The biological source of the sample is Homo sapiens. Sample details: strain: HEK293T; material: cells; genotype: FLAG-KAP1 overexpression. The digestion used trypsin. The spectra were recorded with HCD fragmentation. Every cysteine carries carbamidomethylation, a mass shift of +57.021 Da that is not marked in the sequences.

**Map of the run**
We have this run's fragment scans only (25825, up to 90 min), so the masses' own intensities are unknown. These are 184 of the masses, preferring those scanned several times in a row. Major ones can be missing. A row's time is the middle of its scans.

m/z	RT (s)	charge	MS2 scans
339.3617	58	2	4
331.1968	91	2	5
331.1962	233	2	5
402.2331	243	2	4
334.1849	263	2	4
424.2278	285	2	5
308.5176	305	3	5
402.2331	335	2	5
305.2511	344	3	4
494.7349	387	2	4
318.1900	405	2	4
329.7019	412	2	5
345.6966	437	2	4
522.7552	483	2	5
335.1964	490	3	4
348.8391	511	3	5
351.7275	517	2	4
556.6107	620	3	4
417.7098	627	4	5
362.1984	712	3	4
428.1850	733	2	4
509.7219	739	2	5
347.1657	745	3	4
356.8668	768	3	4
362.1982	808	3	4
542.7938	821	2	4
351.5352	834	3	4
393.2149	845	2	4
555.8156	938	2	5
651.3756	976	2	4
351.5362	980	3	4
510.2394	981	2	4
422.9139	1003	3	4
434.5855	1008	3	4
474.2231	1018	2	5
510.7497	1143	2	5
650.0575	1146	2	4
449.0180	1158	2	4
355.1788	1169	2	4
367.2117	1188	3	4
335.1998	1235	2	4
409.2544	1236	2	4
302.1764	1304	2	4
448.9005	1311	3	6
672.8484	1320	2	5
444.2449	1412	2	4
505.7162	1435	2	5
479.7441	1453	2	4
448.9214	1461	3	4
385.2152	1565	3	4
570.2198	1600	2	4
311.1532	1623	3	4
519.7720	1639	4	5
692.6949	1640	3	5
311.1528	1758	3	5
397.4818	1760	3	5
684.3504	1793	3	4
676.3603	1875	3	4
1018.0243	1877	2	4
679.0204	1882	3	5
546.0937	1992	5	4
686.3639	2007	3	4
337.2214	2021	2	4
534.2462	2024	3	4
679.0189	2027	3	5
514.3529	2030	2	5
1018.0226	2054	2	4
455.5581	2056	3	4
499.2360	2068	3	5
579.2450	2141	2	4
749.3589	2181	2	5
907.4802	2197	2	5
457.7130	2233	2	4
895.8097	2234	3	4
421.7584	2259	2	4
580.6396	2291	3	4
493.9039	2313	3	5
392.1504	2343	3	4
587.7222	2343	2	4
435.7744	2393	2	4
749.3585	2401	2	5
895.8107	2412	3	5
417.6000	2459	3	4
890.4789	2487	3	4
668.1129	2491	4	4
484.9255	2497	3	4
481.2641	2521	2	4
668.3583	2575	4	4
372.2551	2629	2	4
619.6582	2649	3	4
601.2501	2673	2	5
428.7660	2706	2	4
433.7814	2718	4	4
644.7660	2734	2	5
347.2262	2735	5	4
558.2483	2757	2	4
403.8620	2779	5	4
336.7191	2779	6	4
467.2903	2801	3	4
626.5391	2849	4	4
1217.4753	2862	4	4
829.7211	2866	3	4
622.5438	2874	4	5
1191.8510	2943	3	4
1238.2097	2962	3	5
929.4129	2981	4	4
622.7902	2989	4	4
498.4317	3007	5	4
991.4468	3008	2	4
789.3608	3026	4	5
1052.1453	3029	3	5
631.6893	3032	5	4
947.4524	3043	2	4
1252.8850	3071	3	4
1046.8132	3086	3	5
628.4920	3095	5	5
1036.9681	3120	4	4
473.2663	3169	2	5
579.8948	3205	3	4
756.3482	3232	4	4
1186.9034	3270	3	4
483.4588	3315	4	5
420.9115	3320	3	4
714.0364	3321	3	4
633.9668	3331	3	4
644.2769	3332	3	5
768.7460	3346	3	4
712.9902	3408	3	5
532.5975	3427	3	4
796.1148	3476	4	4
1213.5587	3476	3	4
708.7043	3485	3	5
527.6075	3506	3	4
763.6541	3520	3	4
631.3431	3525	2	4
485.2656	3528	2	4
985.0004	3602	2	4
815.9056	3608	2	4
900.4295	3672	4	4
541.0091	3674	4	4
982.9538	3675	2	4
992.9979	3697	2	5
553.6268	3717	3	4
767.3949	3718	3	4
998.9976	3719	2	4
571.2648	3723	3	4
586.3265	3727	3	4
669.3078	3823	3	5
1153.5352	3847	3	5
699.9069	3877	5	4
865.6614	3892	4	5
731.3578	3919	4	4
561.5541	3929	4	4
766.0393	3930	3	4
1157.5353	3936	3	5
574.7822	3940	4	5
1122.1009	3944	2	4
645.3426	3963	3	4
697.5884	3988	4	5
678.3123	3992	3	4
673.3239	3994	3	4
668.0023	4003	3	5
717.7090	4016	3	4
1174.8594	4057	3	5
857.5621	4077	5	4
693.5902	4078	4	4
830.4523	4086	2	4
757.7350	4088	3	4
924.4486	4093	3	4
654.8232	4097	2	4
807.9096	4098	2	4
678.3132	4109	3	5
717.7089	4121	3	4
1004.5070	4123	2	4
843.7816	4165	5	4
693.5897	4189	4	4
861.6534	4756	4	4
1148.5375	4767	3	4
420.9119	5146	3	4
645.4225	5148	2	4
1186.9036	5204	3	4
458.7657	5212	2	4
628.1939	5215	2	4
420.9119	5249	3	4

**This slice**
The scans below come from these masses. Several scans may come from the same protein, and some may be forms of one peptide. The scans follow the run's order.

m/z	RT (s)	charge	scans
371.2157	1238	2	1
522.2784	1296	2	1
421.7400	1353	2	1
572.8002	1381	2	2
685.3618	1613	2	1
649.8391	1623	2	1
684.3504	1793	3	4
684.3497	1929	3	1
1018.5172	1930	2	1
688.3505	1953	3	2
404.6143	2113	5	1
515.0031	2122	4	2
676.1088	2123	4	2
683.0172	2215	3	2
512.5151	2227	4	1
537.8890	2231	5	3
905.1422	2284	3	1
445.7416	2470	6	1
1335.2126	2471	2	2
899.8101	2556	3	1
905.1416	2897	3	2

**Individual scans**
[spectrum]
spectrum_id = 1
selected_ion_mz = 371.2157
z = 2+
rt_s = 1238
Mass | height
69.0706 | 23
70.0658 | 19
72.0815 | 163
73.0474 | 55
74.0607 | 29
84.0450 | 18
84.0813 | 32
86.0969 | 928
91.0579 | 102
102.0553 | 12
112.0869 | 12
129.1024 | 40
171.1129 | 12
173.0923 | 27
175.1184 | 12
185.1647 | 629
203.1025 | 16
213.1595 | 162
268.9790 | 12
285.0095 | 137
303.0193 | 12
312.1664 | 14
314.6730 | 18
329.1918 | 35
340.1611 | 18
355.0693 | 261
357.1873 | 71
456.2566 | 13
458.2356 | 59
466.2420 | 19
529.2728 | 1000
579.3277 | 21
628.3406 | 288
Leading candidate: IVAERPG, probability 99%
From: Transcription intermediary factor 1-beta (TRIM28, Q13263)
Labelled peaks: y(5) 529.2728, Imm-L/I 86.0969, a(2) 185.1647, y(6) 628.3406, Imm-V 72.0815, b(2) 213.1595, int AER 357.1873, y(4) 458.2356, y(3) 329.1918, y(2) 173.0923, Imm-P 70.0658, Imm-E-H2O 84.0450, y(6) 2+ 314.6730, y(3)-NH3 312.1664, int VAER 456.2566, int VA 171.1129, Imm-E 102.0553, Imm-R-NH3 112.0869

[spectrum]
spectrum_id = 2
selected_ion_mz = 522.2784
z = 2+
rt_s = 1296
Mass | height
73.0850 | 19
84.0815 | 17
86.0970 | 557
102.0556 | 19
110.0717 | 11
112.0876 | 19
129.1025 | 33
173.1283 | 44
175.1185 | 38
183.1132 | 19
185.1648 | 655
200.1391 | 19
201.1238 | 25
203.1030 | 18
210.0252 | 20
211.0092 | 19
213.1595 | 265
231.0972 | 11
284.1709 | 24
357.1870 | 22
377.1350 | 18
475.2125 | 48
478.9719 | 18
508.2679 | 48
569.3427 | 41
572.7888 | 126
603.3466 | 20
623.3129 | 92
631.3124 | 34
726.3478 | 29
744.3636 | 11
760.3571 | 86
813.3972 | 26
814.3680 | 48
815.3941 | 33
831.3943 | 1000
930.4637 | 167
Relative to scan 1, the neutral mass is about 302.13 Da heavier. The peaks in common include scan 1's b(2). Moved by the same mass: that scan's y(2) to 475.2125 (y(5) here), y(3) to 631.3124 (y(6) here), y(4) to 760.3571 (y(7) here), y(5) to 831.3943 (y(8) here), y(6) to 930.4637 (y(9) here).
Leading candidate: IVAERPGTNS, probability 99%
From: Transcription intermediary factor 1-beta (TRIM28, Q13263)
Labelled peaks: y(8) 831.3943, a(2) 185.1648, Imm-L/I 86.0970, b(2) 213.1595, y(9) 930.4637, y(7) 760.3571, y(8)-NH3 814.3680, y(5) 475.2125, b(5) 569.3427, y(6) 631.3124, int AER 357.1870, Imm-E 102.0556, Imm-R-NH3 112.0876

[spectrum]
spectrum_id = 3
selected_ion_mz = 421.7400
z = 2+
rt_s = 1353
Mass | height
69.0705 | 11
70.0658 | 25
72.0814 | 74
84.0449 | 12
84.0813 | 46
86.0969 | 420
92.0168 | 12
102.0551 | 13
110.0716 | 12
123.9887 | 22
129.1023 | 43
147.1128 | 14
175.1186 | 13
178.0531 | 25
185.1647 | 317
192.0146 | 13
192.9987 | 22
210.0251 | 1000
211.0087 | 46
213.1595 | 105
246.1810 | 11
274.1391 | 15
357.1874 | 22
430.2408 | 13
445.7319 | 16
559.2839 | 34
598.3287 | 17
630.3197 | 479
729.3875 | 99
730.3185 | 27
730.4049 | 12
Relative to scan 1, this peptide measures about 101.05 Da heavier. Recurring here: that scan's b(2). Shifted by that mass: that scan's y(2) to 274.1391 (y(3) here), y(3) to 430.2408 (y(4) here), y(4) to 559.2839 (y(5) here), y(5) to 630.3197 (y(6) here), y(6) to 729.3875 (y(7) here).
Leading candidate: IVAERPGT, probability 99%
From: Transcription intermediary factor 1-beta (TRIM28, Q13263)
Labelled peaks: y(6) 630.3197, Imm-L/I 86.0969, a(2) 185.1647, b(2) 213.1595, y(7) 729.3875, Imm-V 72.0814, y(5) 559.2839, Imm-P 70.0658, int AER 357.1874, y(3) 274.1391, y(4) 430.2408, y(1)-H2O 102.0551, Imm-E-H2O 84.0449

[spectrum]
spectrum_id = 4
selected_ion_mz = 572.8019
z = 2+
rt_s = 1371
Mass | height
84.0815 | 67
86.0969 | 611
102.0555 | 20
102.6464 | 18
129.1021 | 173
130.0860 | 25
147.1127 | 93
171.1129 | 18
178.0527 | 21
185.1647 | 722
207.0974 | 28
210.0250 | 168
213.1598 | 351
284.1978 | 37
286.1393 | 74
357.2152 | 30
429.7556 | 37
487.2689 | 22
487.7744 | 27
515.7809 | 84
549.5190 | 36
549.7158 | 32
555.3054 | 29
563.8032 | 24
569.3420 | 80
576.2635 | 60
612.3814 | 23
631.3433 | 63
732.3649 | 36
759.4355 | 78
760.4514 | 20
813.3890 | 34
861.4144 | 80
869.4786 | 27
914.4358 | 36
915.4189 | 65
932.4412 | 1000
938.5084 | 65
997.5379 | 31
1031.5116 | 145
Relative to scan 2, the neutral mass is about 101.05 Da heavier. Recurring here: scan 2's b(2) and b(5). Shifted by that mass: scan 2's y(5) to 576.2635 (y(6) here), y(6) to 732.3649 (y(7) here), y(7) to 861.4144 (y(8) here), y(8) to 932.4412 (y(9) here), y(9) to 1031.5116 (y(10) here).
Leading candidate: IVAERPGTNST, probability 99%
From: Transcription intermediary factor 1-beta (TRIM28, Q13263)
Labelled peaks: y(9) 932.4412, a(2) 185.1647, Imm-L/I 86.0969, b(2) 213.1598, y(10) 1031.5116, b(5) 569.3420, y(8) 861.4144, y(9)-NH3 915.4189, b(9) 938.5084, y(6) 576.2635, b(3) 284.1978, y(7) 732.3649, y(9)-H2O 914.4358, y(2) 207.0974, prec-H2O 2+ 563.8032, y(1)-H2O 102.0555, int VA 171.1129

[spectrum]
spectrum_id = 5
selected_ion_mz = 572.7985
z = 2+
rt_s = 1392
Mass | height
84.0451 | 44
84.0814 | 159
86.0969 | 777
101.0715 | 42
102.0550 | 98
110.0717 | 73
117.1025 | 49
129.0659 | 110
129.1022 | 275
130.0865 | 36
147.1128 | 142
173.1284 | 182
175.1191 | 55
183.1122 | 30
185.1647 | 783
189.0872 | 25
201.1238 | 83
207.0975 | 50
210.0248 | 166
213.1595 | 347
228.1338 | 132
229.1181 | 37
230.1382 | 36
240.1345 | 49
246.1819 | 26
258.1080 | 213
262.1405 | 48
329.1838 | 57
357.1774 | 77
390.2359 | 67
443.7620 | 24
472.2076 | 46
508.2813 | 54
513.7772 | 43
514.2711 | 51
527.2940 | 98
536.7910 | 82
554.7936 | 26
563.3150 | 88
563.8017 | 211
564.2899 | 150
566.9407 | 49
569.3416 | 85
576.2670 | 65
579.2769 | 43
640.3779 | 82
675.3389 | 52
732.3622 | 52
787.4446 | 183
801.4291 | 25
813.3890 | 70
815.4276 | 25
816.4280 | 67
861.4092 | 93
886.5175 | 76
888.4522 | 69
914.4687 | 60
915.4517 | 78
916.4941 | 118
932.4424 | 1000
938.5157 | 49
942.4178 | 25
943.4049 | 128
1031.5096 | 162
The same precursor as scan 4 and at about the same time. Shared peaks include scan 4's b(2), b(5), y(2), y(6), y(7), y(8), y(9) and y(10).
Leading candidate: IVAERPGTNST, probability 99%
From: Transcription intermediary factor 1-beta (TRIM28, Q13263)
Labelled peaks: y(9) 932.4424, a(2) 185.1647, Imm-L/I 86.0969, b(2) 213.1595, prec-H2O 2+ 563.8017, y(10) 1031.5096, prec-NH3 2+ 564.2899, y(1)-H2O 102.0550, y(8) 861.4092, b(5) 569.3416, y(6) 576.2670, y(7) 732.3622, y(2) 207.0975, Imm-E-H2O 84.0451, y(2)-H2O 189.0872

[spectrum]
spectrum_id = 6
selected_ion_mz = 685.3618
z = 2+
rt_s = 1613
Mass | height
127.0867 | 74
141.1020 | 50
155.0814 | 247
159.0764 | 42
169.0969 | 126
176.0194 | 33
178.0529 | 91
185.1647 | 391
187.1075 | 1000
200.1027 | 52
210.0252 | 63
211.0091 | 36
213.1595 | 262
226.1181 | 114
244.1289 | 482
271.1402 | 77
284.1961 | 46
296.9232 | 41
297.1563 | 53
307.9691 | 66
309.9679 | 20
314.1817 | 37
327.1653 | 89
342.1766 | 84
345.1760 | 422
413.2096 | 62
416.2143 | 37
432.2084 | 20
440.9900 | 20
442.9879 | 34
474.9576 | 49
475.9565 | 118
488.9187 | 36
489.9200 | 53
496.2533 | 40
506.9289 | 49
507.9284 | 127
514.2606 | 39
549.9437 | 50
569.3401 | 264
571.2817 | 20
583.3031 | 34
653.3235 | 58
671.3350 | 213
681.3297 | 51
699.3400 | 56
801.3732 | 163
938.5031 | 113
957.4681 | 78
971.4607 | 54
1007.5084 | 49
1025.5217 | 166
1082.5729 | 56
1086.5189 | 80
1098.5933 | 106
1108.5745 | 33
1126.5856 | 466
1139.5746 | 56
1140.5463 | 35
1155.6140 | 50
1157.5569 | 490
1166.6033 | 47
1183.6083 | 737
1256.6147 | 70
Relative to scan 4, the neutral mass is about 225.12 Da heavier. Shared peaks include scan 4's b(2), b(3), b(5) and b(9). Moved by the same mass: scan 4's y(2) to 432.2084 (y(5) here), y(6) to 801.3732 (y(9) here), y(7) to 957.4681 (y(10) here), y(8) to 1086.5189 (y(11) here), y(9) to 1157.5569 (y(12) here).
Leading candidate: IVAERPGTNSTGPA, probability 90%
From: Transcription intermediary factor 1-beta (TRIM28, Q13263)
Labelled peaks: y(2) 187.1075, b(12) 1183.6083, y(12) 1157.5569, y(3) 244.1289, b(11) 1126.5856, y(4) 345.1760, a(2) 185.1647, b(5) 569.3401, b(2) 213.1595, int PG 155.0814, y(9) 801.3732, y(2)-H2O 169.0969, y(3)-H2O 226.1181, b(9) 938.5031, a(11) 1098.5933, y(4)-H2O 327.1653, y(11) 1086.5189, y(10) 957.4681, int PG-CO 127.0867, y(13) 1256.6147, a(12) 1155.6140, b(3) 284.1961, int GT 159.0764, b(12)-H2O 2+ 583.3031, b(11)-H2O 1108.5745, y(5) 432.2084

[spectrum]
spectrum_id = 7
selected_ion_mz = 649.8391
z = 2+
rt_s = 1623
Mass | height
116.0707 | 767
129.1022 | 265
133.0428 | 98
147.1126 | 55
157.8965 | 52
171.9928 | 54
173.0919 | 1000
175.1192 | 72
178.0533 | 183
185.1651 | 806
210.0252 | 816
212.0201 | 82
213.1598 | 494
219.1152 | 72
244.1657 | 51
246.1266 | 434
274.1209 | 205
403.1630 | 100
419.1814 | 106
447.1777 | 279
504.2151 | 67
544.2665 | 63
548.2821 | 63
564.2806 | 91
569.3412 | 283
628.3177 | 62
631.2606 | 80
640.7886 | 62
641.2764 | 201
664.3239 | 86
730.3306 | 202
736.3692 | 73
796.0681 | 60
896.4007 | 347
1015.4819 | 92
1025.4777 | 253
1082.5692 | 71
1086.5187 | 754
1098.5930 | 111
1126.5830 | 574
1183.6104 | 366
Relative to scan 6, this peptide measures about 71.05 Da lighter. Recurring here: scan 6's b(2), b(5), b(11) and b(12). Shifted by that mass: that scan's y(9) to 730.3306 (y(8) here), y(11) to 1015.4819 (y(10) here), y(12) to 1086.5187 (y(11) here).
Leading candidate: IVAERPGTNSTGP, probability 75%; else something else, probability 25%
From: Transcription intermediary factor 1-beta (TRIM28, Q13263), if the peptide is right
Labelled peaks: y(2) 173.0919, a(2) 185.1651, y(1) 116.0707, y(11) 1086.5187, b(11) 1126.5830, b(2) 213.1598, b(12) 1183.6104, b(5) 569.3412, y(8) 730.3306, a(11) 1098.5930, y(10) 1015.4819

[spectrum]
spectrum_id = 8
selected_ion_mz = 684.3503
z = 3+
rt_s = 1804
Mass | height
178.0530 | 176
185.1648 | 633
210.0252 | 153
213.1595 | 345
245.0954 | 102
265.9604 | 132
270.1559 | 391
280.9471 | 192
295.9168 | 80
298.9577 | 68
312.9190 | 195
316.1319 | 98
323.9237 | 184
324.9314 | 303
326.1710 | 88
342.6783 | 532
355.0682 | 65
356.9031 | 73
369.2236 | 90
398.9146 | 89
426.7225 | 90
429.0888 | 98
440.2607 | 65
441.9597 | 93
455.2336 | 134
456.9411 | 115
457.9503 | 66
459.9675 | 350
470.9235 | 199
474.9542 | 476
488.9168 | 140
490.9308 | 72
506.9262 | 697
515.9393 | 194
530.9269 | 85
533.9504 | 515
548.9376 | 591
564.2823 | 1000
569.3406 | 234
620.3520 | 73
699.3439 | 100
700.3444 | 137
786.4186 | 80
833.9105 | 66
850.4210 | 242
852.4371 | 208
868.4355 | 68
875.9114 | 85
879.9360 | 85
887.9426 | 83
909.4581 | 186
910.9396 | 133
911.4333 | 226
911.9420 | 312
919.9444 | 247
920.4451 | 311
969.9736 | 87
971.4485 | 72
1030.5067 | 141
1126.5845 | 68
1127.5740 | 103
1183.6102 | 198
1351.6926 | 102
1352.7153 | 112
Leading candidate: IVAERP(+15.99)GTNSTGPAPM(+15.99)APPR, probability 30%; else IVAERPGTNSTGPAP(+15.99)M(+15.99)APPR, probability 5%; else something else, probability 65%
Localization is not certain.
From: Transcription intermediary factor 1-beta (TRIM28, Q13263), if the peptide is right
Labelled peaks, taking the likeliest candidate: a(2) 185.1648, y(6) 2+ 342.6783, b(2) 213.1595, y(18)-NH3 2+ M+1 911.9420, y(18) 2+ M+1 920.4451, y(18) 2+ 919.9444, b(5) 569.3406, y(18)-NH3 2+ 911.4333, y(8) 852.4371, y(9) 909.4581, y(9) 2+ 455.2336, y(18)-H2O 2+ 910.9396, int APM(+15.99) 316.1319, y(8) 2+ 426.7225, y(3) 369.2236, y(17)-NH3 2+ 875.9114, y(18)-CH4SO 2+ 887.9426, y(6)-CH4SO 620.3520, y(4) 440.2607

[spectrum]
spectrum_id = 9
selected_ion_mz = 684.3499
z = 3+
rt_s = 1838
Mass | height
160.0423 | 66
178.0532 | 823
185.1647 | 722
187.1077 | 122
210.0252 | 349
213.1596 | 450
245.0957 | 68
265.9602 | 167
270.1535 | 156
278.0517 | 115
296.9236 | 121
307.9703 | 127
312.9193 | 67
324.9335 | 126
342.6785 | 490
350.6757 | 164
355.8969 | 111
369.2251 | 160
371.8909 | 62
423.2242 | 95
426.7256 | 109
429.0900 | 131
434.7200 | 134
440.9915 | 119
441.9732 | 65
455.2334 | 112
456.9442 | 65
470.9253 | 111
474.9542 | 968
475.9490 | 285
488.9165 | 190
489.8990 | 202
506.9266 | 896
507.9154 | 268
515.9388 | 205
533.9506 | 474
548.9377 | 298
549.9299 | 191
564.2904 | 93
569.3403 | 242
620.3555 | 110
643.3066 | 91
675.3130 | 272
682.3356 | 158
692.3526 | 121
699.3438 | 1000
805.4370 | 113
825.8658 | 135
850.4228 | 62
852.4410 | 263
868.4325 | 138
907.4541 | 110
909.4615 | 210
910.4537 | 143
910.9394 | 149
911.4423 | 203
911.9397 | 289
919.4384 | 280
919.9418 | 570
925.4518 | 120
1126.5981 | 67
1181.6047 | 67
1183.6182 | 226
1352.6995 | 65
Leading candidate: IVAERPGTNSTGPAP(+15.99)M(+15.99)APPR, probability 10%; else IVAERP(+15.99)GTNSTGPAPM(+15.99)APPR, probability 10%; else IVAERPGTNSTGP(+15.99)APM(+15.99)APPR, probability 5%; else something else, probability 75%
Localization is not certain.
From: Transcription intermediary factor 1-beta (TRIM28, Q13263), if the peptide is right
Labelled peaks, taking the likeliest candidate: a(2) 185.1647, y(18) 2+ 919.9418, b(2) 213.1596, y(18)-H2O 2+ M+2 911.9397, b(5) 569.3403, b(12) 1183.6182, y(18)-H2O 2+ M+1 911.4423, y(6) 2+ 350.6757, y(3) 369.2251, y(18)-H2O 2+ 910.9394, y(8) 868.4325, y(8) 2+ 434.7200, y(9) 925.4518, b(11) 1126.5981

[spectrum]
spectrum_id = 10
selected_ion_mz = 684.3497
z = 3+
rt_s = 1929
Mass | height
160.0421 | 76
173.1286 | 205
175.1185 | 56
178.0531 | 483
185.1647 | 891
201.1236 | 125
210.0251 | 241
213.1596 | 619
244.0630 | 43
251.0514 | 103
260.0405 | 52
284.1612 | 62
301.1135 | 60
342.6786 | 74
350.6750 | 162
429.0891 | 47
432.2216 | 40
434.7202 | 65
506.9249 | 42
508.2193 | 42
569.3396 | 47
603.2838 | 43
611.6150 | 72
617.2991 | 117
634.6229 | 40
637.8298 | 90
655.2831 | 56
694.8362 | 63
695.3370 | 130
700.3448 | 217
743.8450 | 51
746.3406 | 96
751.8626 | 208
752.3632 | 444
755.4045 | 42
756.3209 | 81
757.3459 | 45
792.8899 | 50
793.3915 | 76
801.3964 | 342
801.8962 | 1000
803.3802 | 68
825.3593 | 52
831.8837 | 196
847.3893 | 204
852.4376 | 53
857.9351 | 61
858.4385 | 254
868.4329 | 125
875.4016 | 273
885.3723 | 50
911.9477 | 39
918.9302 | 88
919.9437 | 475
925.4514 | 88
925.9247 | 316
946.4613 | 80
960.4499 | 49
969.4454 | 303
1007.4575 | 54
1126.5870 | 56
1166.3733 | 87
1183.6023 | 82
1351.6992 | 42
Leading candidate: IVAERPGTNSTGPAPM(+31.99)APPR, probability 40%; else something else, probability 60%
From: Transcription intermediary factor 1-beta (TRIM28, Q13263), if the peptide is right
Labelled peaks: a(2) 185.1647, b(2) 213.1596, y(18) 2+ 919.9437, y(6) 700.3448, y(6) 2+ 350.6750, y(8) 868.4329, y(9) 925.4514, b(12) 1183.6023, y(8) 2+ 434.7202, y(1) 175.1185, b(11) 1126.5870, b(5) 569.3396, b(14) 1351.6992

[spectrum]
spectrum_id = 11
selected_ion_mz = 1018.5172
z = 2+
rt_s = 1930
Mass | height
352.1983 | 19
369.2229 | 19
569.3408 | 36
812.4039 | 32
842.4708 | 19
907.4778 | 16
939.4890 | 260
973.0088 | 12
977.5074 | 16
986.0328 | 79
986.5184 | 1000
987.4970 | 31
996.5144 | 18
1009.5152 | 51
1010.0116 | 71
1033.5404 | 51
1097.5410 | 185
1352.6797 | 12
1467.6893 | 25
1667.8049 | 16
Leading candidate: IVAERPGTN(+0.98)STGPAPM(+15.99)APPR, probability 80%; else IVAERPGTN(+0.98)STGPAP(+15.99)MAPPR, probability 5%
Localization is not certain.
From: Transcription intermediary factor 1-beta (TRIM28, Q13263)
Labelled peaks, taking the likeliest candidate: prec-CH4SO 2+ 986.5184, b(9) 939.4890, y(11) 1097.5410, prec-H2O 2+ M+1 1010.0116, prec-H2O 2+ 1009.5152, y(11)-CH4SO 1033.5404, b(5) 569.3408, y(16) 2+ 812.4039, y(15) 1467.6893, y(3) 369.2229, y(3)-NH3 352.1983, b(17) 1667.8049, b(14) 1352.6797

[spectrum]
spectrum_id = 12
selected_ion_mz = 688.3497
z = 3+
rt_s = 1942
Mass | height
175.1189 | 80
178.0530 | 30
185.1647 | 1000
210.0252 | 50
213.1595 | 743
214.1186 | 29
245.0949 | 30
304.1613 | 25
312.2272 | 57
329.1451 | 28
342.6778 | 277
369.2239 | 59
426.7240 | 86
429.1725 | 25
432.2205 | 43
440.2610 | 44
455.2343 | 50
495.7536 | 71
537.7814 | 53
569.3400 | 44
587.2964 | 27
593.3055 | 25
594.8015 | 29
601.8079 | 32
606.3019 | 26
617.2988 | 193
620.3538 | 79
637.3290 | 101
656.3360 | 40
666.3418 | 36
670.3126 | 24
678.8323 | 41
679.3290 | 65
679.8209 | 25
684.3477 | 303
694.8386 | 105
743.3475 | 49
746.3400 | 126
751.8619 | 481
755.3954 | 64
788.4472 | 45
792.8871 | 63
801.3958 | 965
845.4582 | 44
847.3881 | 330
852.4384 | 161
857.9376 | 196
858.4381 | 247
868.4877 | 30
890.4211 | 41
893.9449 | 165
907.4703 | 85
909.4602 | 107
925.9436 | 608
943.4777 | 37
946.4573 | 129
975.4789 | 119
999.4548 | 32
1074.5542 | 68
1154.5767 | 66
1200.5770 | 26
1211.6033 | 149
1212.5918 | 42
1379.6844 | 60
Leading candidate: IVAERPGTNS(+27.99)TGPAPM(+15.99)APPR, probability 45%; else IVAERPGTNST(+27.99)GPAPM(+15.99)APPR, probability 35%; else IVAERPGT(+27.99)NSTGPAPM(+15.99)APPR, probability 10%
Localization is not certain.
From: Transcription intermediary factor 1-beta (TRIM28, Q13263)
Labelled peaks, taking the likeliest candidate: a(2) 185.1647, b(2) 213.1595, y(18) 2+ 925.9436, y(6) 684.3477, y(6) 2+ 342.6778, y(18)-CH4SO 2+ 893.9449, y(8) 852.4384, b(12) 1211.6033, y(19) 2+ 975.4789, y(9) 909.4602, y(8) 2+ 426.7240, y(1) 175.1189, y(6)-CH4SO 620.3538, b(11) 1154.5767, b(14) 1379.6844, y(3) 369.2239, y(9) 2+ 455.2343, b(5) 569.3400, y(9)-CH4SO 845.4582, y(4) 440.2610, y(17) 2+ 890.4211, y(19)-CH4SO 2+ 943.4777, int PM(+15.99) 245.0949, y(5) 587.2964, b(12) 2+ 606.3019

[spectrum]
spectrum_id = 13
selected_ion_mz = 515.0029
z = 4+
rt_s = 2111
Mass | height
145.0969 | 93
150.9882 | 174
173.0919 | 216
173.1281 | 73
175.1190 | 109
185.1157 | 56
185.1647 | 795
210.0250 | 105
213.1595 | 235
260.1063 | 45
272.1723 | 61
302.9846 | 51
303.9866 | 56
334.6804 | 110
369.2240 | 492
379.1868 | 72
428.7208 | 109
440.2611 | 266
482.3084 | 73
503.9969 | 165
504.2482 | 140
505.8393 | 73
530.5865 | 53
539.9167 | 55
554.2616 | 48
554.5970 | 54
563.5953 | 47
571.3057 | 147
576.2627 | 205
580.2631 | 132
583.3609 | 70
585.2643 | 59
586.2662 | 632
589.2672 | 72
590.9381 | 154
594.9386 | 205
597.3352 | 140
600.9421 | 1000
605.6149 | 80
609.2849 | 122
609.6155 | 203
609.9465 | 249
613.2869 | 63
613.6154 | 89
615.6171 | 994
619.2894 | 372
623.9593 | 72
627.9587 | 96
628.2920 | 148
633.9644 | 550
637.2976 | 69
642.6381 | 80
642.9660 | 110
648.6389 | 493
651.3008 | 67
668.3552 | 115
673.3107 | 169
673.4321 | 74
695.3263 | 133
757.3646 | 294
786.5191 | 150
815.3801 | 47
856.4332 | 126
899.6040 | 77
Leading candidate: IVAERPGTNSTGPAPMAPPR + a calcium ion in place of two protons (+37.947 Da) (site open), probability 40%; else something else, probability 60%
From: Transcription intermediary factor 1-beta (TRIM28, Q13263), if the peptide is right
Labelled peaks: y(18) 3+ 615.6171, a(2) 185.1647, y(19) 3+ 648.6389, y(3) 369.2240, y(4) 440.2611, b(2) 213.1595, y(5) 571.3057, b(14) 2+ 695.3263, y(6) 668.3552, y(6) 2+ 334.6804, y(1) 175.1190, y(2) 272.1723, y(3) 2+ 185.1157

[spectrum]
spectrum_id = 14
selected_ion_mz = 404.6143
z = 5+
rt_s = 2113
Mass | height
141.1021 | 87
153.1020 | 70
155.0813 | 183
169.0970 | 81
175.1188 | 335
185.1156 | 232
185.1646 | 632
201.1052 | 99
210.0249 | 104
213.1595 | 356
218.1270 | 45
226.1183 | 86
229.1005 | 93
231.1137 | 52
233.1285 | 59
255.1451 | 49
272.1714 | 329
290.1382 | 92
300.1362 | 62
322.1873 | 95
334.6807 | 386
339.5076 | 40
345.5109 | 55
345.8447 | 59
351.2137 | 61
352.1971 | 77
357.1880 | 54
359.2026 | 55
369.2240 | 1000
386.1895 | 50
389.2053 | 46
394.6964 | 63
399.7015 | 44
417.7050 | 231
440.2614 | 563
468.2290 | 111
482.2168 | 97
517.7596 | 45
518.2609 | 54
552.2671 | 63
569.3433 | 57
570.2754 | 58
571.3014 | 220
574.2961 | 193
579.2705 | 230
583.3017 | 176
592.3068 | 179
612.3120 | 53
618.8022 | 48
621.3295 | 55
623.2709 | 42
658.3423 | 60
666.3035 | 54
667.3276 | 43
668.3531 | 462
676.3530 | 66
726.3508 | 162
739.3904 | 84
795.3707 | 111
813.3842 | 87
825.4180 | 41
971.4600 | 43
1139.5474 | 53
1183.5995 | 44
Compared with scan 6, this peptide measures about 649.33 Da heavier. The peaks in common include that scan's b(2), b(5) and b(12).
Leading candidate: IVAERPGTNSTGPAPMAPPR, probability 99%
From: Transcription intermediary factor 1-beta (TRIM28, Q13263)
Labelled peaks: y(3) 369.2240, a(2) 185.1646, y(4) 440.2614, y(6) 668.3531, y(6) 2+ 334.6807, b(2) 213.1595, y(1) 175.1188, y(2) 272.1714, y(3) 2+ 185.1156, y(5) 571.3014, int PG 155.0813, b(12) 2+ 592.3068, b(12)-H2O 2+ 583.3017, int PAPMA 468.2290, int PM-CO 201.1052, int PM 229.1005, int PA-CO 141.1021, int GPA 226.1183, y(7) 739.3904, int PA 169.0970, y(3)-NH3 352.1971, b(14) 2+ 676.3530, int APM 300.1362, y(3)-H2O 351.2137, b(5) 569.3433, int AER 357.1880, y(2)-NH3 255.1451, b(12) 1183.5995

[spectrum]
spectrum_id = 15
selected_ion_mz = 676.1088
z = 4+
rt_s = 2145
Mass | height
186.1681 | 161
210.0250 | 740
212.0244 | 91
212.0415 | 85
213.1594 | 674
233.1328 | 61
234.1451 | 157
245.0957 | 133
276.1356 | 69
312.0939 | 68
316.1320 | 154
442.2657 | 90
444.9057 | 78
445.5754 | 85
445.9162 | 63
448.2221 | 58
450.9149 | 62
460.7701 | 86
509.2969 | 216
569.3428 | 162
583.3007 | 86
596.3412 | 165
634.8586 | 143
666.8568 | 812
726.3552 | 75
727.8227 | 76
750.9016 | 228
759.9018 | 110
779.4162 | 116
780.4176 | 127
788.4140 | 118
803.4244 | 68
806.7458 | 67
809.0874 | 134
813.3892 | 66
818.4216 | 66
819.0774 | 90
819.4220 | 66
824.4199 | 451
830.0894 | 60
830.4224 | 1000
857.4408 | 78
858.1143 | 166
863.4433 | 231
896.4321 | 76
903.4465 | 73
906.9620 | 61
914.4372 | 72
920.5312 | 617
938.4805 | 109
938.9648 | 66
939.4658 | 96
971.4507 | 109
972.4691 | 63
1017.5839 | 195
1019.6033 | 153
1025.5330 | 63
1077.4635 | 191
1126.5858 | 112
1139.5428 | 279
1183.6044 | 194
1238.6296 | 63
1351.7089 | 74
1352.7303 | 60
Leading candidate: IVAERPGTNSTGPAPM(+15.99)APPRAP(+15.99)GPLSK, probability 25%; else IVAERPGTNSTGPAP(+15.99)M(+15.99)APPRAPGPLSK, probability 5%; else something else, probability 70%
Localization is not certain.
From: Transcription intermediary factor 1-beta (TRIM28, Q13263), if the peptide is right
Labelled peaks, taking the likeliest candidate: y(25) 3+ 830.4224, y(13)-H2O 2+ 666.8568, b(2) 213.1594, y(9)-H2O 920.5312, y(26) 3+ 863.4433, y(15)-H2O 2+ 750.9016, y(10)-H2O 2+ 509.2969, y(10)-H2O 1017.5839, b(12) 1183.6044, y(6)-H2O 596.3412, b(5) 569.3428, y(2) 234.1451, int APM(+15.99) 316.1320, int PM(+15.99) 245.0957, y(16) 2+ 788.4140, y(16)-H2O 2+ 779.4162, b(11) 1126.5858, y(15) 2+ 759.9018, y(19) 2+ 939.4658, y(9)-H2O 2+ 460.7701, b(12)-H2O 2+ 583.3007, b(14) 1351.7089, y(24) 3+ 806.7458, b(10) 1025.5330, y(13) 3+ 450.9149

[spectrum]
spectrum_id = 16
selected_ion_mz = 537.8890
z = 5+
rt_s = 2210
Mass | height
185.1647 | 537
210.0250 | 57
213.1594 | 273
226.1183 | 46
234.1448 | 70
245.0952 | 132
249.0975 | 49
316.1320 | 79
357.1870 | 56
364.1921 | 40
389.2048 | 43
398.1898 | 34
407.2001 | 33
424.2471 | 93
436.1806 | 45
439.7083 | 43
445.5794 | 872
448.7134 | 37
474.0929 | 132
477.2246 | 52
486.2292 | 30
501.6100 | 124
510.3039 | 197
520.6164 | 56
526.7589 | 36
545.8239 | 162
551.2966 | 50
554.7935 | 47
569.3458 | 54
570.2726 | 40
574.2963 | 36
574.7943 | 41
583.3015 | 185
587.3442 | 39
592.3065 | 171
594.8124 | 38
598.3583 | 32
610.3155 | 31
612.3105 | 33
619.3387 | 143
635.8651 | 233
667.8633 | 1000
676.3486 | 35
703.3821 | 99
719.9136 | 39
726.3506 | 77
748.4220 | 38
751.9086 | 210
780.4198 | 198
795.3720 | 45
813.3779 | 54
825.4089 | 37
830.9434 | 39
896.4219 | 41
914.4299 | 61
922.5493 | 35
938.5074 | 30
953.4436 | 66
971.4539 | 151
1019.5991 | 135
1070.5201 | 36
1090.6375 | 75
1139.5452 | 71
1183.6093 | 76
Against scan 14, this peptide measures about 666.37 Da heavier. Shared peaks include that scan's b(2), b(5), b(12), b(12) 2+ and b(14) 2+. Moved by the same mass, divided by the ion's charge: scan 14's y(6) 2+ to 667.8633 (y(13) 2+ here).
Leading candidate: IVAERPGTNSTGPAPM(+15.99)APPRAPGPLSK, probability 99%
From: Transcription intermediary factor 1-beta (TRIM28, Q13263)
Labelled peaks: y(13) 2+ 667.8633, y(13) 3+ 445.5794, a(2) 185.1647, b(2) 213.1594, y(13)-CH4SO 2+ 635.8651, y(15) 2+ 751.9086, y(16) 2+ 780.4198, y(10) 2+ 510.3039, y(18) 3+ 583.3015, b(12) 2+ 592.3065, y(11) 2+ 545.8239, y(12) 2+ 619.3387, y(10) 1019.5991, int PM(+15.99) 245.0952, y(15) 3+ 501.6100, y(14) 2+ 703.3821, int APM(+15.99) 316.1320, b(12) 1183.6093, y(11) 1090.6375, y(2) 234.1448, int AER 357.1870, y(16) 3+ 520.6164, b(5) 569.3458, b(11)-H2O 2+ 554.7935, int GPA 226.1183, y(12)-CH4SO 2+ 587.3442, y(15)-CH4SO 2+ 719.9136, y(17) 2+ 830.9434, y(16)-CH4SO 2+ 748.4220, b(17)-NH3 2+ 825.4089, b(14) 2+ 676.3486, y(9) 922.5493, y(6) 598.3583, b(9) 938.5074

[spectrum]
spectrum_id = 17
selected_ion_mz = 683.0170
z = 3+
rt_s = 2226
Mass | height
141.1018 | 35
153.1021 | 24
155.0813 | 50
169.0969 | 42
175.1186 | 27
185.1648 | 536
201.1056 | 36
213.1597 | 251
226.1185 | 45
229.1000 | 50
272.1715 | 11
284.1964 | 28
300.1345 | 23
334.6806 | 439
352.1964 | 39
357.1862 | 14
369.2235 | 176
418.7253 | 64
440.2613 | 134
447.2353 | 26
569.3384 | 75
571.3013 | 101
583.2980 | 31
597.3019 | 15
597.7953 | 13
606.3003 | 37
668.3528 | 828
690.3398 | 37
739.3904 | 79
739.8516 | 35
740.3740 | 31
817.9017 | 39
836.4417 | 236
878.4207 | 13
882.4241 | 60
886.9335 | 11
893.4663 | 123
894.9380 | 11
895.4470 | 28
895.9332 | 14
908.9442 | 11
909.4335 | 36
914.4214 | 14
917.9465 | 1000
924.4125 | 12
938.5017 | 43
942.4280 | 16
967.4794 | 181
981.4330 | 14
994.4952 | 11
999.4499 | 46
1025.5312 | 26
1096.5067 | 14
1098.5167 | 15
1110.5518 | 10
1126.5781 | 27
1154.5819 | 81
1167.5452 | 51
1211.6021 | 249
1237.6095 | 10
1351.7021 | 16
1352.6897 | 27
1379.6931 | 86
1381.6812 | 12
Against scan 14, the neutral mass is about 27.99 Da heavier. The peaks in common include that scan's y(1), y(2), y(3), y(4), y(5), y(6), y(6) 2+ and y(7). Moved by the same mass, divided by the ion's charge: scan 14's b(12) to 1211.6021, b(12) 2+ to 606.3003, b(14) 2+ to 690.3398.
Leading candidate: IVAERPGTNST(+27.99)GPAPMAPPR, probability 65%; else IVAERPGTNS(+27.99)TGPAPMAPPR, probability 25%
Localization is not certain.
From: Transcription intermediary factor 1-beta (TRIM28, Q13263)
Labelled peaks, taking the likeliest candidate: y(18) 2+ 917.9465, y(6) 668.3528, a(2) 185.1648, y(6) 2+ 334.6806, b(2) 213.1597, b(12) 1211.6021, y(8) 836.4417, y(19) 2+ 967.4794, y(3) 369.2235, y(4) 440.2613, y(9) 893.4663, y(5) 571.3013, b(14) 1379.6931, b(11) 1154.5819, y(7) 739.3904, b(5) 569.3384, y(8) 2+ 418.7253, y(17) 2+ 882.4241, int PM 229.1000, int PG 155.0813, int GPA 226.1185, b(9) 938.5017, int PA 169.0969, y(3)-NH3 352.1964, y(16) 2+ 817.9017, b(12) 2+ 606.3003, b(14) 2+ 690.3398, int PM-CO 201.1056, y(18)-NH3 2+ 909.4335, int PA-CO 141.1018, y(15) 2+ 739.8516, b(3) 284.1964, a(11) 1126.5781, y(1) 175.1186, b(10) 1025.5312, y(9) 2+ 447.2353, int APM 300.1345, a(14) 1351.7021, b(12)-H2O 2+ 597.3019, int AER 357.1862, b(12)-NH3 2+ 597.7953, y(2) 272.1715, y(18)-H2O 2+ 908.9442

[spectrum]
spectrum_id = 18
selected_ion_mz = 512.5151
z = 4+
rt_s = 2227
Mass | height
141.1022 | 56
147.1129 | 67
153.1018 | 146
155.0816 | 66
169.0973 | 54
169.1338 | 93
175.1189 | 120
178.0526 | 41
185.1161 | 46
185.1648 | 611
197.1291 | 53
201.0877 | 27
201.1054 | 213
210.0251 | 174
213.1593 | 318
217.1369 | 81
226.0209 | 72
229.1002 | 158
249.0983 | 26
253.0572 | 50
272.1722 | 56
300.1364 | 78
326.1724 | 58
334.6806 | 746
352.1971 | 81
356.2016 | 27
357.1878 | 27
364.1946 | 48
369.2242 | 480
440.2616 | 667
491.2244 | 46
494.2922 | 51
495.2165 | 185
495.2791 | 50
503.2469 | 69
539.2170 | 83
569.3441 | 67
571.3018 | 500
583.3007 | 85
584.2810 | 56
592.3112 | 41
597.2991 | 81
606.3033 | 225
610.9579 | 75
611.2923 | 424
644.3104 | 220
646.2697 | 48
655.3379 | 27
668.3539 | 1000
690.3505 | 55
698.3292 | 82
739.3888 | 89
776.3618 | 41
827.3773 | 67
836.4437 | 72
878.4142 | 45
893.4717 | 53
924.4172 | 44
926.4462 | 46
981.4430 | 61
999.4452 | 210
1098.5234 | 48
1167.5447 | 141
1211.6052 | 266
Leading candidate: IVAERPGTNS(+27.99)TGPAPMAPPR, probability 30%; else IVAERPGT(+27.99)NSTGPAPMAPPR, probability 30%; else IVAERPGTNST(+27.99)GPAPMAPPR, probability 25%; else something else, probability 15%
Localization is not certain.
From: Transcription intermediary factor 1-beta (TRIM28, Q13263)
Labelled peaks, taking the likeliest candidate: y(6) 668.3539, y(6) 2+ 334.6806, y(4) 440.2616, a(2) 185.1648, y(5) 571.3018, y(3) 369.2242, b(2) 213.1593, b(12) 1211.6052, b(12) 2+ 606.3033, int PM-CO 201.1054, int PM 229.1002, y(1) 175.1189, y(7) 739.3888, b(12)-H2O 2+ 597.2991, y(3)-NH3 352.1971, int APM 300.1364, y(8) 836.4437, b(5) 569.3441, int PG 155.0816, int PA-CO 141.1022, y(2) 272.1722, b(14) 2+ 690.3505, int PA 169.0973, y(9) 893.4717, y(3) 2+ 185.1161, int AER 357.1878, int AE 201.0877

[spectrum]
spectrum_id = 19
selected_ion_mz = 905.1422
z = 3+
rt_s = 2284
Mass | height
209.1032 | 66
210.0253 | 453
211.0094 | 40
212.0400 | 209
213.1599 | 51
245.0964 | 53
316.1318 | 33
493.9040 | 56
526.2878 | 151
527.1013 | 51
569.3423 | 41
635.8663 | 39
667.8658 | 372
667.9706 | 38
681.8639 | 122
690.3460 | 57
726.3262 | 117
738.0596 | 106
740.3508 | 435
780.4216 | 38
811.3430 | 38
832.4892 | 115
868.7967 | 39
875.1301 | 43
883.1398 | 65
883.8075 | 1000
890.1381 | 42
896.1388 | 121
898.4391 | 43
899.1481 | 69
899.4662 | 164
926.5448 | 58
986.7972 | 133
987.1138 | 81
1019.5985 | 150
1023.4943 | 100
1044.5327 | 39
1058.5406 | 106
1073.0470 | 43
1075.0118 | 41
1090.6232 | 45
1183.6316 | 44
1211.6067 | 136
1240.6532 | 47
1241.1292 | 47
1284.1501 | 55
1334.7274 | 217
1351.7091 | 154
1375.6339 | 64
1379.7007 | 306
Leading candidate: IVAERPGTNS(+27.99)TGPAPM(+15.99)APPRAPGPLSK, probability 15%; else IVAERPGT(+27.99)NSTGPAPM(+15.99)APPRAPGPLSK, probability 10%; else IVAERPGTNST(+27.99)GPAPM(+15.99)APPRAPGPLSK, probability 10%; else something else, probability 65%
Localization is not certain.
From: Transcription intermediary factor 1-beta (TRIM28, Q13263), if the peptide is right
Labelled peaks, taking the likeliest candidate: prec-CH4SO 3+ 883.8075, y(13) 2+ 667.8658, b(14) 1379.7007, y(13) 1334.7274, prec-NH3 3+ 899.4662, y(10) 1019.5985, b(12) 1211.6067, b(21) 2+ 1058.5406, prec-H2O 3+ 899.1481, b(14) 2+ 690.3460, b(26) 2+ 1284.1501, b(2) 213.1599, b(25) 2+ 1240.6532, y(11) 1090.6232, y(22) 2+ 1073.0470, b(5) 569.3423, y(13)-CH4SO 2+ 635.8663, y(16) 2+ 780.4216, int APM(+15.99) 316.1318

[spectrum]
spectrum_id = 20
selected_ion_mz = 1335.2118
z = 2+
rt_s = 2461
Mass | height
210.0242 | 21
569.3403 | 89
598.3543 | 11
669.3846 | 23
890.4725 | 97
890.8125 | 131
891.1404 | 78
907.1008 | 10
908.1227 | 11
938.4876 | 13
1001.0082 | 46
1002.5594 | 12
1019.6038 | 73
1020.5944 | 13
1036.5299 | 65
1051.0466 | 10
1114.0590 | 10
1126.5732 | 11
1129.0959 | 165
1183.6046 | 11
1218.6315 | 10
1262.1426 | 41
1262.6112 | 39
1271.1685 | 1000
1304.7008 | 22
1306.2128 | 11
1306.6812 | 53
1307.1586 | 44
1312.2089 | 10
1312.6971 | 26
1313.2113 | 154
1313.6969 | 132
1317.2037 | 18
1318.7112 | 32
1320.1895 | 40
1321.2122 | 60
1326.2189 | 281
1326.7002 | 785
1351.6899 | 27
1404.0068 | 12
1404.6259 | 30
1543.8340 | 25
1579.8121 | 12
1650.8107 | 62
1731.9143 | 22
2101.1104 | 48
Compared with scan 16, the neutral mass is about 16.00 Da lighter. The peaks in common include that scan's b(5), b(9), b(12), y(6) and y(10).
Leading candidate: IVAERPGTNSTGPAPMAPPRAPGPLSK, probability 90%
From: Transcription intermediary factor 1-beta (TRIM28, Q13263)
Labelled peaks: prec-NH3 2+ 1326.7002, prec-H2O 2+ 1326.2189, y(23) 2+ 1129.0959, b(5) 569.3403, y(10) 1019.6038, b(21) 2+ 1036.5299, b(17) 1650.8107, y(22) 2101.1104, b(20) 2+ 1001.0082, b(26) 2+ 1262.1426, y(13) 1318.7112, b(14) 1351.6899, y(16) 1543.8340, y(7) 669.3846, y(18) 1731.9143, b(9) 938.4876, y(10)-NH3 1002.5594, b(16) 1579.8121, b(11) 1126.5732, b(12) 1183.6046, y(6) 598.3543, b(25) 2+ 1218.6315, y(22) 2+ 1051.0466

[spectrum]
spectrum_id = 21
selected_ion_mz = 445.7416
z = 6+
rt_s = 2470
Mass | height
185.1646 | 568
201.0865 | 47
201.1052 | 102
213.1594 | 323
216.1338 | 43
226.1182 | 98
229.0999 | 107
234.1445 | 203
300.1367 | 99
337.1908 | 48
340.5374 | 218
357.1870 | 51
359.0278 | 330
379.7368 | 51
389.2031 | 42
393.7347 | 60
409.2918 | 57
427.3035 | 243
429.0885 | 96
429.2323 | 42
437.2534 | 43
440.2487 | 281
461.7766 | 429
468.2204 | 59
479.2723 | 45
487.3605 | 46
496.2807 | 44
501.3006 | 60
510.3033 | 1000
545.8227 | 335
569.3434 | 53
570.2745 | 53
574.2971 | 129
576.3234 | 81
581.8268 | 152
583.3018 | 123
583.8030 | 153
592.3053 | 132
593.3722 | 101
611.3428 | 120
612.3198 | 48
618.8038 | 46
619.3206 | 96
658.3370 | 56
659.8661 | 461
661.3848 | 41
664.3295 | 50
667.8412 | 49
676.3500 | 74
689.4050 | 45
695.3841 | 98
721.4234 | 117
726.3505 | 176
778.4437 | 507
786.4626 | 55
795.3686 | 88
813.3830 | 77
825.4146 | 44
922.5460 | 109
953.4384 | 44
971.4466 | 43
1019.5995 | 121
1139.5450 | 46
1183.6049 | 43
Same neutral mass as scan 20, at another charge and at about the same time. Recurring here: that scan's b(5), b(12) and y(10).
Leading candidate: IVAERPGTNSTGPAPMAPPRAPGPLSK, probability 90%
From: Transcription intermediary factor 1-beta (TRIM28, Q13263)
Labelled peaks: y(10) 2+ 510.3033, a(2) 185.1646, y(13) 2+ 659.8661, y(9) 2+ 461.7766, y(11) 2+ 545.8227, b(2) 213.1594, y(13) 3+ 440.2487, y(10) 3+ 340.5374, y(2) 234.1445, b(12)-H2O 2+ M+1 583.8030, b(12) 2+ 592.3053, b(12)-H2O 2+ 583.3018, y(10) 1019.5995, y(12) 2+ 611.3428, y(9) 922.5460, int PM 229.0999, int PM-CO 201.1052, int APM 300.1367, y(14) 2+ 695.3841, int GPA 226.1182, int PPRAPG 576.3234, b(14) 2+ 676.3500, y(5) 501.3006, b(5) 569.3434, int AER 357.1870, b(14)-NH3 2+ 667.8412, int AE 201.0865, int PRAPG 479.2723, y(15) 3+ 496.2807, b(12) 1183.6049, y(2)-H2O 216.1338

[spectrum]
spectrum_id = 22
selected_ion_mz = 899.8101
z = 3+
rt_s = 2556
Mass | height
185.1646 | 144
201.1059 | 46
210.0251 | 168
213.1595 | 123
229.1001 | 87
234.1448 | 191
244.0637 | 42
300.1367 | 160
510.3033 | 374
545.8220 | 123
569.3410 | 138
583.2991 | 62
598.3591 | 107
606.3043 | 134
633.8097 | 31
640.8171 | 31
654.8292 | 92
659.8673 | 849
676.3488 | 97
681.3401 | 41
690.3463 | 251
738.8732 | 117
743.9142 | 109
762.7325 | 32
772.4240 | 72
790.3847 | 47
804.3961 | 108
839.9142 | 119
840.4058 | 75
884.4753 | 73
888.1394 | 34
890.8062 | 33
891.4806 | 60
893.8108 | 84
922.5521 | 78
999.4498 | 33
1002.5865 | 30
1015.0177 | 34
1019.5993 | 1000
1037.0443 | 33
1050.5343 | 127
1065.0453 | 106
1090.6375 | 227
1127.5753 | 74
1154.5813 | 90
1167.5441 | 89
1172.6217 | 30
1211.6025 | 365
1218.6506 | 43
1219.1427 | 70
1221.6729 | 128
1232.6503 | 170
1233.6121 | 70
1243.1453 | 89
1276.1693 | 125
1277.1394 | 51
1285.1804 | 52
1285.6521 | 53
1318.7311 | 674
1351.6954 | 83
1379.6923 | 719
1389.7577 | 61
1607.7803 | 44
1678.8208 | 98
Leading candidate: IVAERPGTNS(+27.99)TGPAPMAPPRAPGPLSK, probability 30%; else IVAERPGTNST(+27.99)GPAPMAPPRAPGPLSK, probability 30%; else IVAERPGT(+27.99)NSTGPAPMAPPRAPGPLSK, probability 30%
Localization is not certain.
From: Transcription intermediary factor 1-beta (TRIM28, Q13263)
Labelled peaks, taking the likeliest candidate: y(10) 1019.5993, y(13) 2+ 659.8673, b(14) 1379.6923, y(13) 1318.7311, y(10) 2+ 510.3033, b(12) 1211.6025, b(14) 2+ 690.3463, y(11) 1090.6375, y(2) 234.1448, b(25) 2+ 1232.6503, int APM 300.1367, a(2) 185.1646, b(5) 569.3410, b(12) 2+ 606.3043, y(12) 1221.6729, b(21) 2+ 1050.5343, b(26) 2+ 1276.1693, y(11) 2+ 545.8220, b(2) 213.1595, b(17) 2+ 839.9142, b(15) 2+ 738.8732, y(15) 2+ 743.9142, b(16) 2+ 804.3961, y(6) 598.3591, y(22) 2+ 1065.0453, b(17) 1678.8208, b(13) 2+ 654.8292, b(11) 1154.5813, y(25) 2+ 1243.1453, int PM 229.1001, prec-H2O 3+ 893.8108, a(14) 1351.6954, y(9) 922.5521, b(23) 2+ 1127.5753, y(16) 2+ 772.4240, y(14) 1389.7577, int PM-CO 201.1059, b(16) 1607.7803, b(14)-H2O 2+ 681.3401, b(20) 2+ 1015.0177

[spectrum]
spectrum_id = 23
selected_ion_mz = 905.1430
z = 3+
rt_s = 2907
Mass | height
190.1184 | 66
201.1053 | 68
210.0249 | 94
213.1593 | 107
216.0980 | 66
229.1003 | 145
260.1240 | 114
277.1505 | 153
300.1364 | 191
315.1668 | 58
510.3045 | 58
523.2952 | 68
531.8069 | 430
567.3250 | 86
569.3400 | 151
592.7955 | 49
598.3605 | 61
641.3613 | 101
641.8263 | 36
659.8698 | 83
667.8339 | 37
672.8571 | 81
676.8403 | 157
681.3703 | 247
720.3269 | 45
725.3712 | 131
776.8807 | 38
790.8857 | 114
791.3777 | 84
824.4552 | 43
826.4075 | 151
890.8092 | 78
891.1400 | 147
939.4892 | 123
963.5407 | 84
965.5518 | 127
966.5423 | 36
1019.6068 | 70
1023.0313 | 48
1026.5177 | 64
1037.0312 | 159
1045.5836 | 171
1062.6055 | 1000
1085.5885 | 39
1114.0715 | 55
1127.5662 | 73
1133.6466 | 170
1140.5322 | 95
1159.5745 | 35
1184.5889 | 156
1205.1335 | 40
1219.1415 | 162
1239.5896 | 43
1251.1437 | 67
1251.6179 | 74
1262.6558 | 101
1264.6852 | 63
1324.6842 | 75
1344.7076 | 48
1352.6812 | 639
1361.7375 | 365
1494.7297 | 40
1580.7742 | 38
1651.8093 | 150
Leading candidate: IVAERP(+15.99)GTNS(+27.99)TGPAPMAPPRAPGPLSK, probability 15%; else IVAERPGTNS(+27.99)TGPAPM(+15.99)APPRAPGPLSK, probability 10%; else IVAERPGTNST(+27.99)GPAPM(+15.99)APPRAPGPLSK, probability 10%; else something else, probability 65%
Localization is not certain.
From: Transcription intermediary factor 1-beta (TRIM28, Q13263), if the peptide is right
Labelled peaks, taking the likeliest candidate: b(5) 569.3400, b(2) 213.1593, y(13) 2+ 659.8698, y(10) 1019.6068, y(25) 2+ 1251.1437, y(6) 598.3605, y(10) 2+ 510.3045, b(20) 2+ 1023.0313

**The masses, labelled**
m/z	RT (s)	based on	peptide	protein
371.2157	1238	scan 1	IVAERPG	TRIM28
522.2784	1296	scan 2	IVAERPGTNS	TRIM28
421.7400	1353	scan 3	IVAERPGT	TRIM28
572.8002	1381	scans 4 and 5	IVAERPGTNST	TRIM28
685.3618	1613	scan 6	IVAERPGTNSTGPA	TRIM28
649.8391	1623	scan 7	IVAERPGTNSTGP (uncertain)	TRIM28, if the peptide is right
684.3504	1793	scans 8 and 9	IVAERP(+15.99)GTNSTGPAPM(+15.99)APPR (only a guess)	TRIM28, if the peptide is right
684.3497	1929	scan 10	IVAERPGTNSTGPAPM(+31.99)APPR (only a guess)	TRIM28, if the peptide is right
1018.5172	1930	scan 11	IVAERPGTN(+0.98)STGPAPM(+15.99)APPR (site uncertain)	TRIM28
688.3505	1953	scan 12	IVAERPGTNS(+27.99)TGPAPM(+15.99)APPR (site uncertain)	TRIM28
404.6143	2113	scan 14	IVAERPGTNSTGPAPMAPPR	TRIM28
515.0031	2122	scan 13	IVAERPGTNSTGPAPMAPPR with a calcium ion in place of two protons (+37.947 Da) (unlocalised) (only a guess)	TRIM28, if the peptide is right
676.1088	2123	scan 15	IVAERPGTNSTGPAPM(+15.99)APPRAP(+15.99)GPLSK (only a guess)	TRIM28, if the peptide is right
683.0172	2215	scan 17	IVAERPGTNST(+27.99)GPAPMAPPR (site uncertain)	TRIM28
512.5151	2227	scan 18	IVAERPGTNS(+27.99)TGPAPMAPPR (site uncertain)	TRIM28
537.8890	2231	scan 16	IVAERPGTNSTGPAPM(+15.99)APPRAPGPLSK	TRIM28
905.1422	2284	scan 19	IVAERPGTNS(+27.99)TGPAPM(+15.99)APPRAPGPLSK (only a guess)	TRIM28, if the peptide is right
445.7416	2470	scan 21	IVAERPGTNSTGPAPMAPPRAPGPLSK	TRIM28
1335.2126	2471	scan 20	IVAERPGTNSTGPAPMAPPRAPGPLSK	TRIM28
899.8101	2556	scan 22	IVAERPGTNS(+27.99)TGPAPMAPPRAPGPLSK (site uncertain)	TRIM28
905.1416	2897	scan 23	IVAERP(+15.99)GTNS(+27.99)TGPAPMAPPRAPGPLSK (only a guess)	TRIM28, if the peptide is right

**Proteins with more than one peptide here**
- Scans 1, 2, 3, 4, 5, 6, 11, 12, 14, 16, 17, 18, 20, 21 and 22: 7 peptides of Transcription intermediary factor 1-beta (TRIM28, Q13263). These scans cover residues 408-434 of its 835 residues. Scans 7, 8, 9, 10, 13, 15, 19 and 23 may belong here too.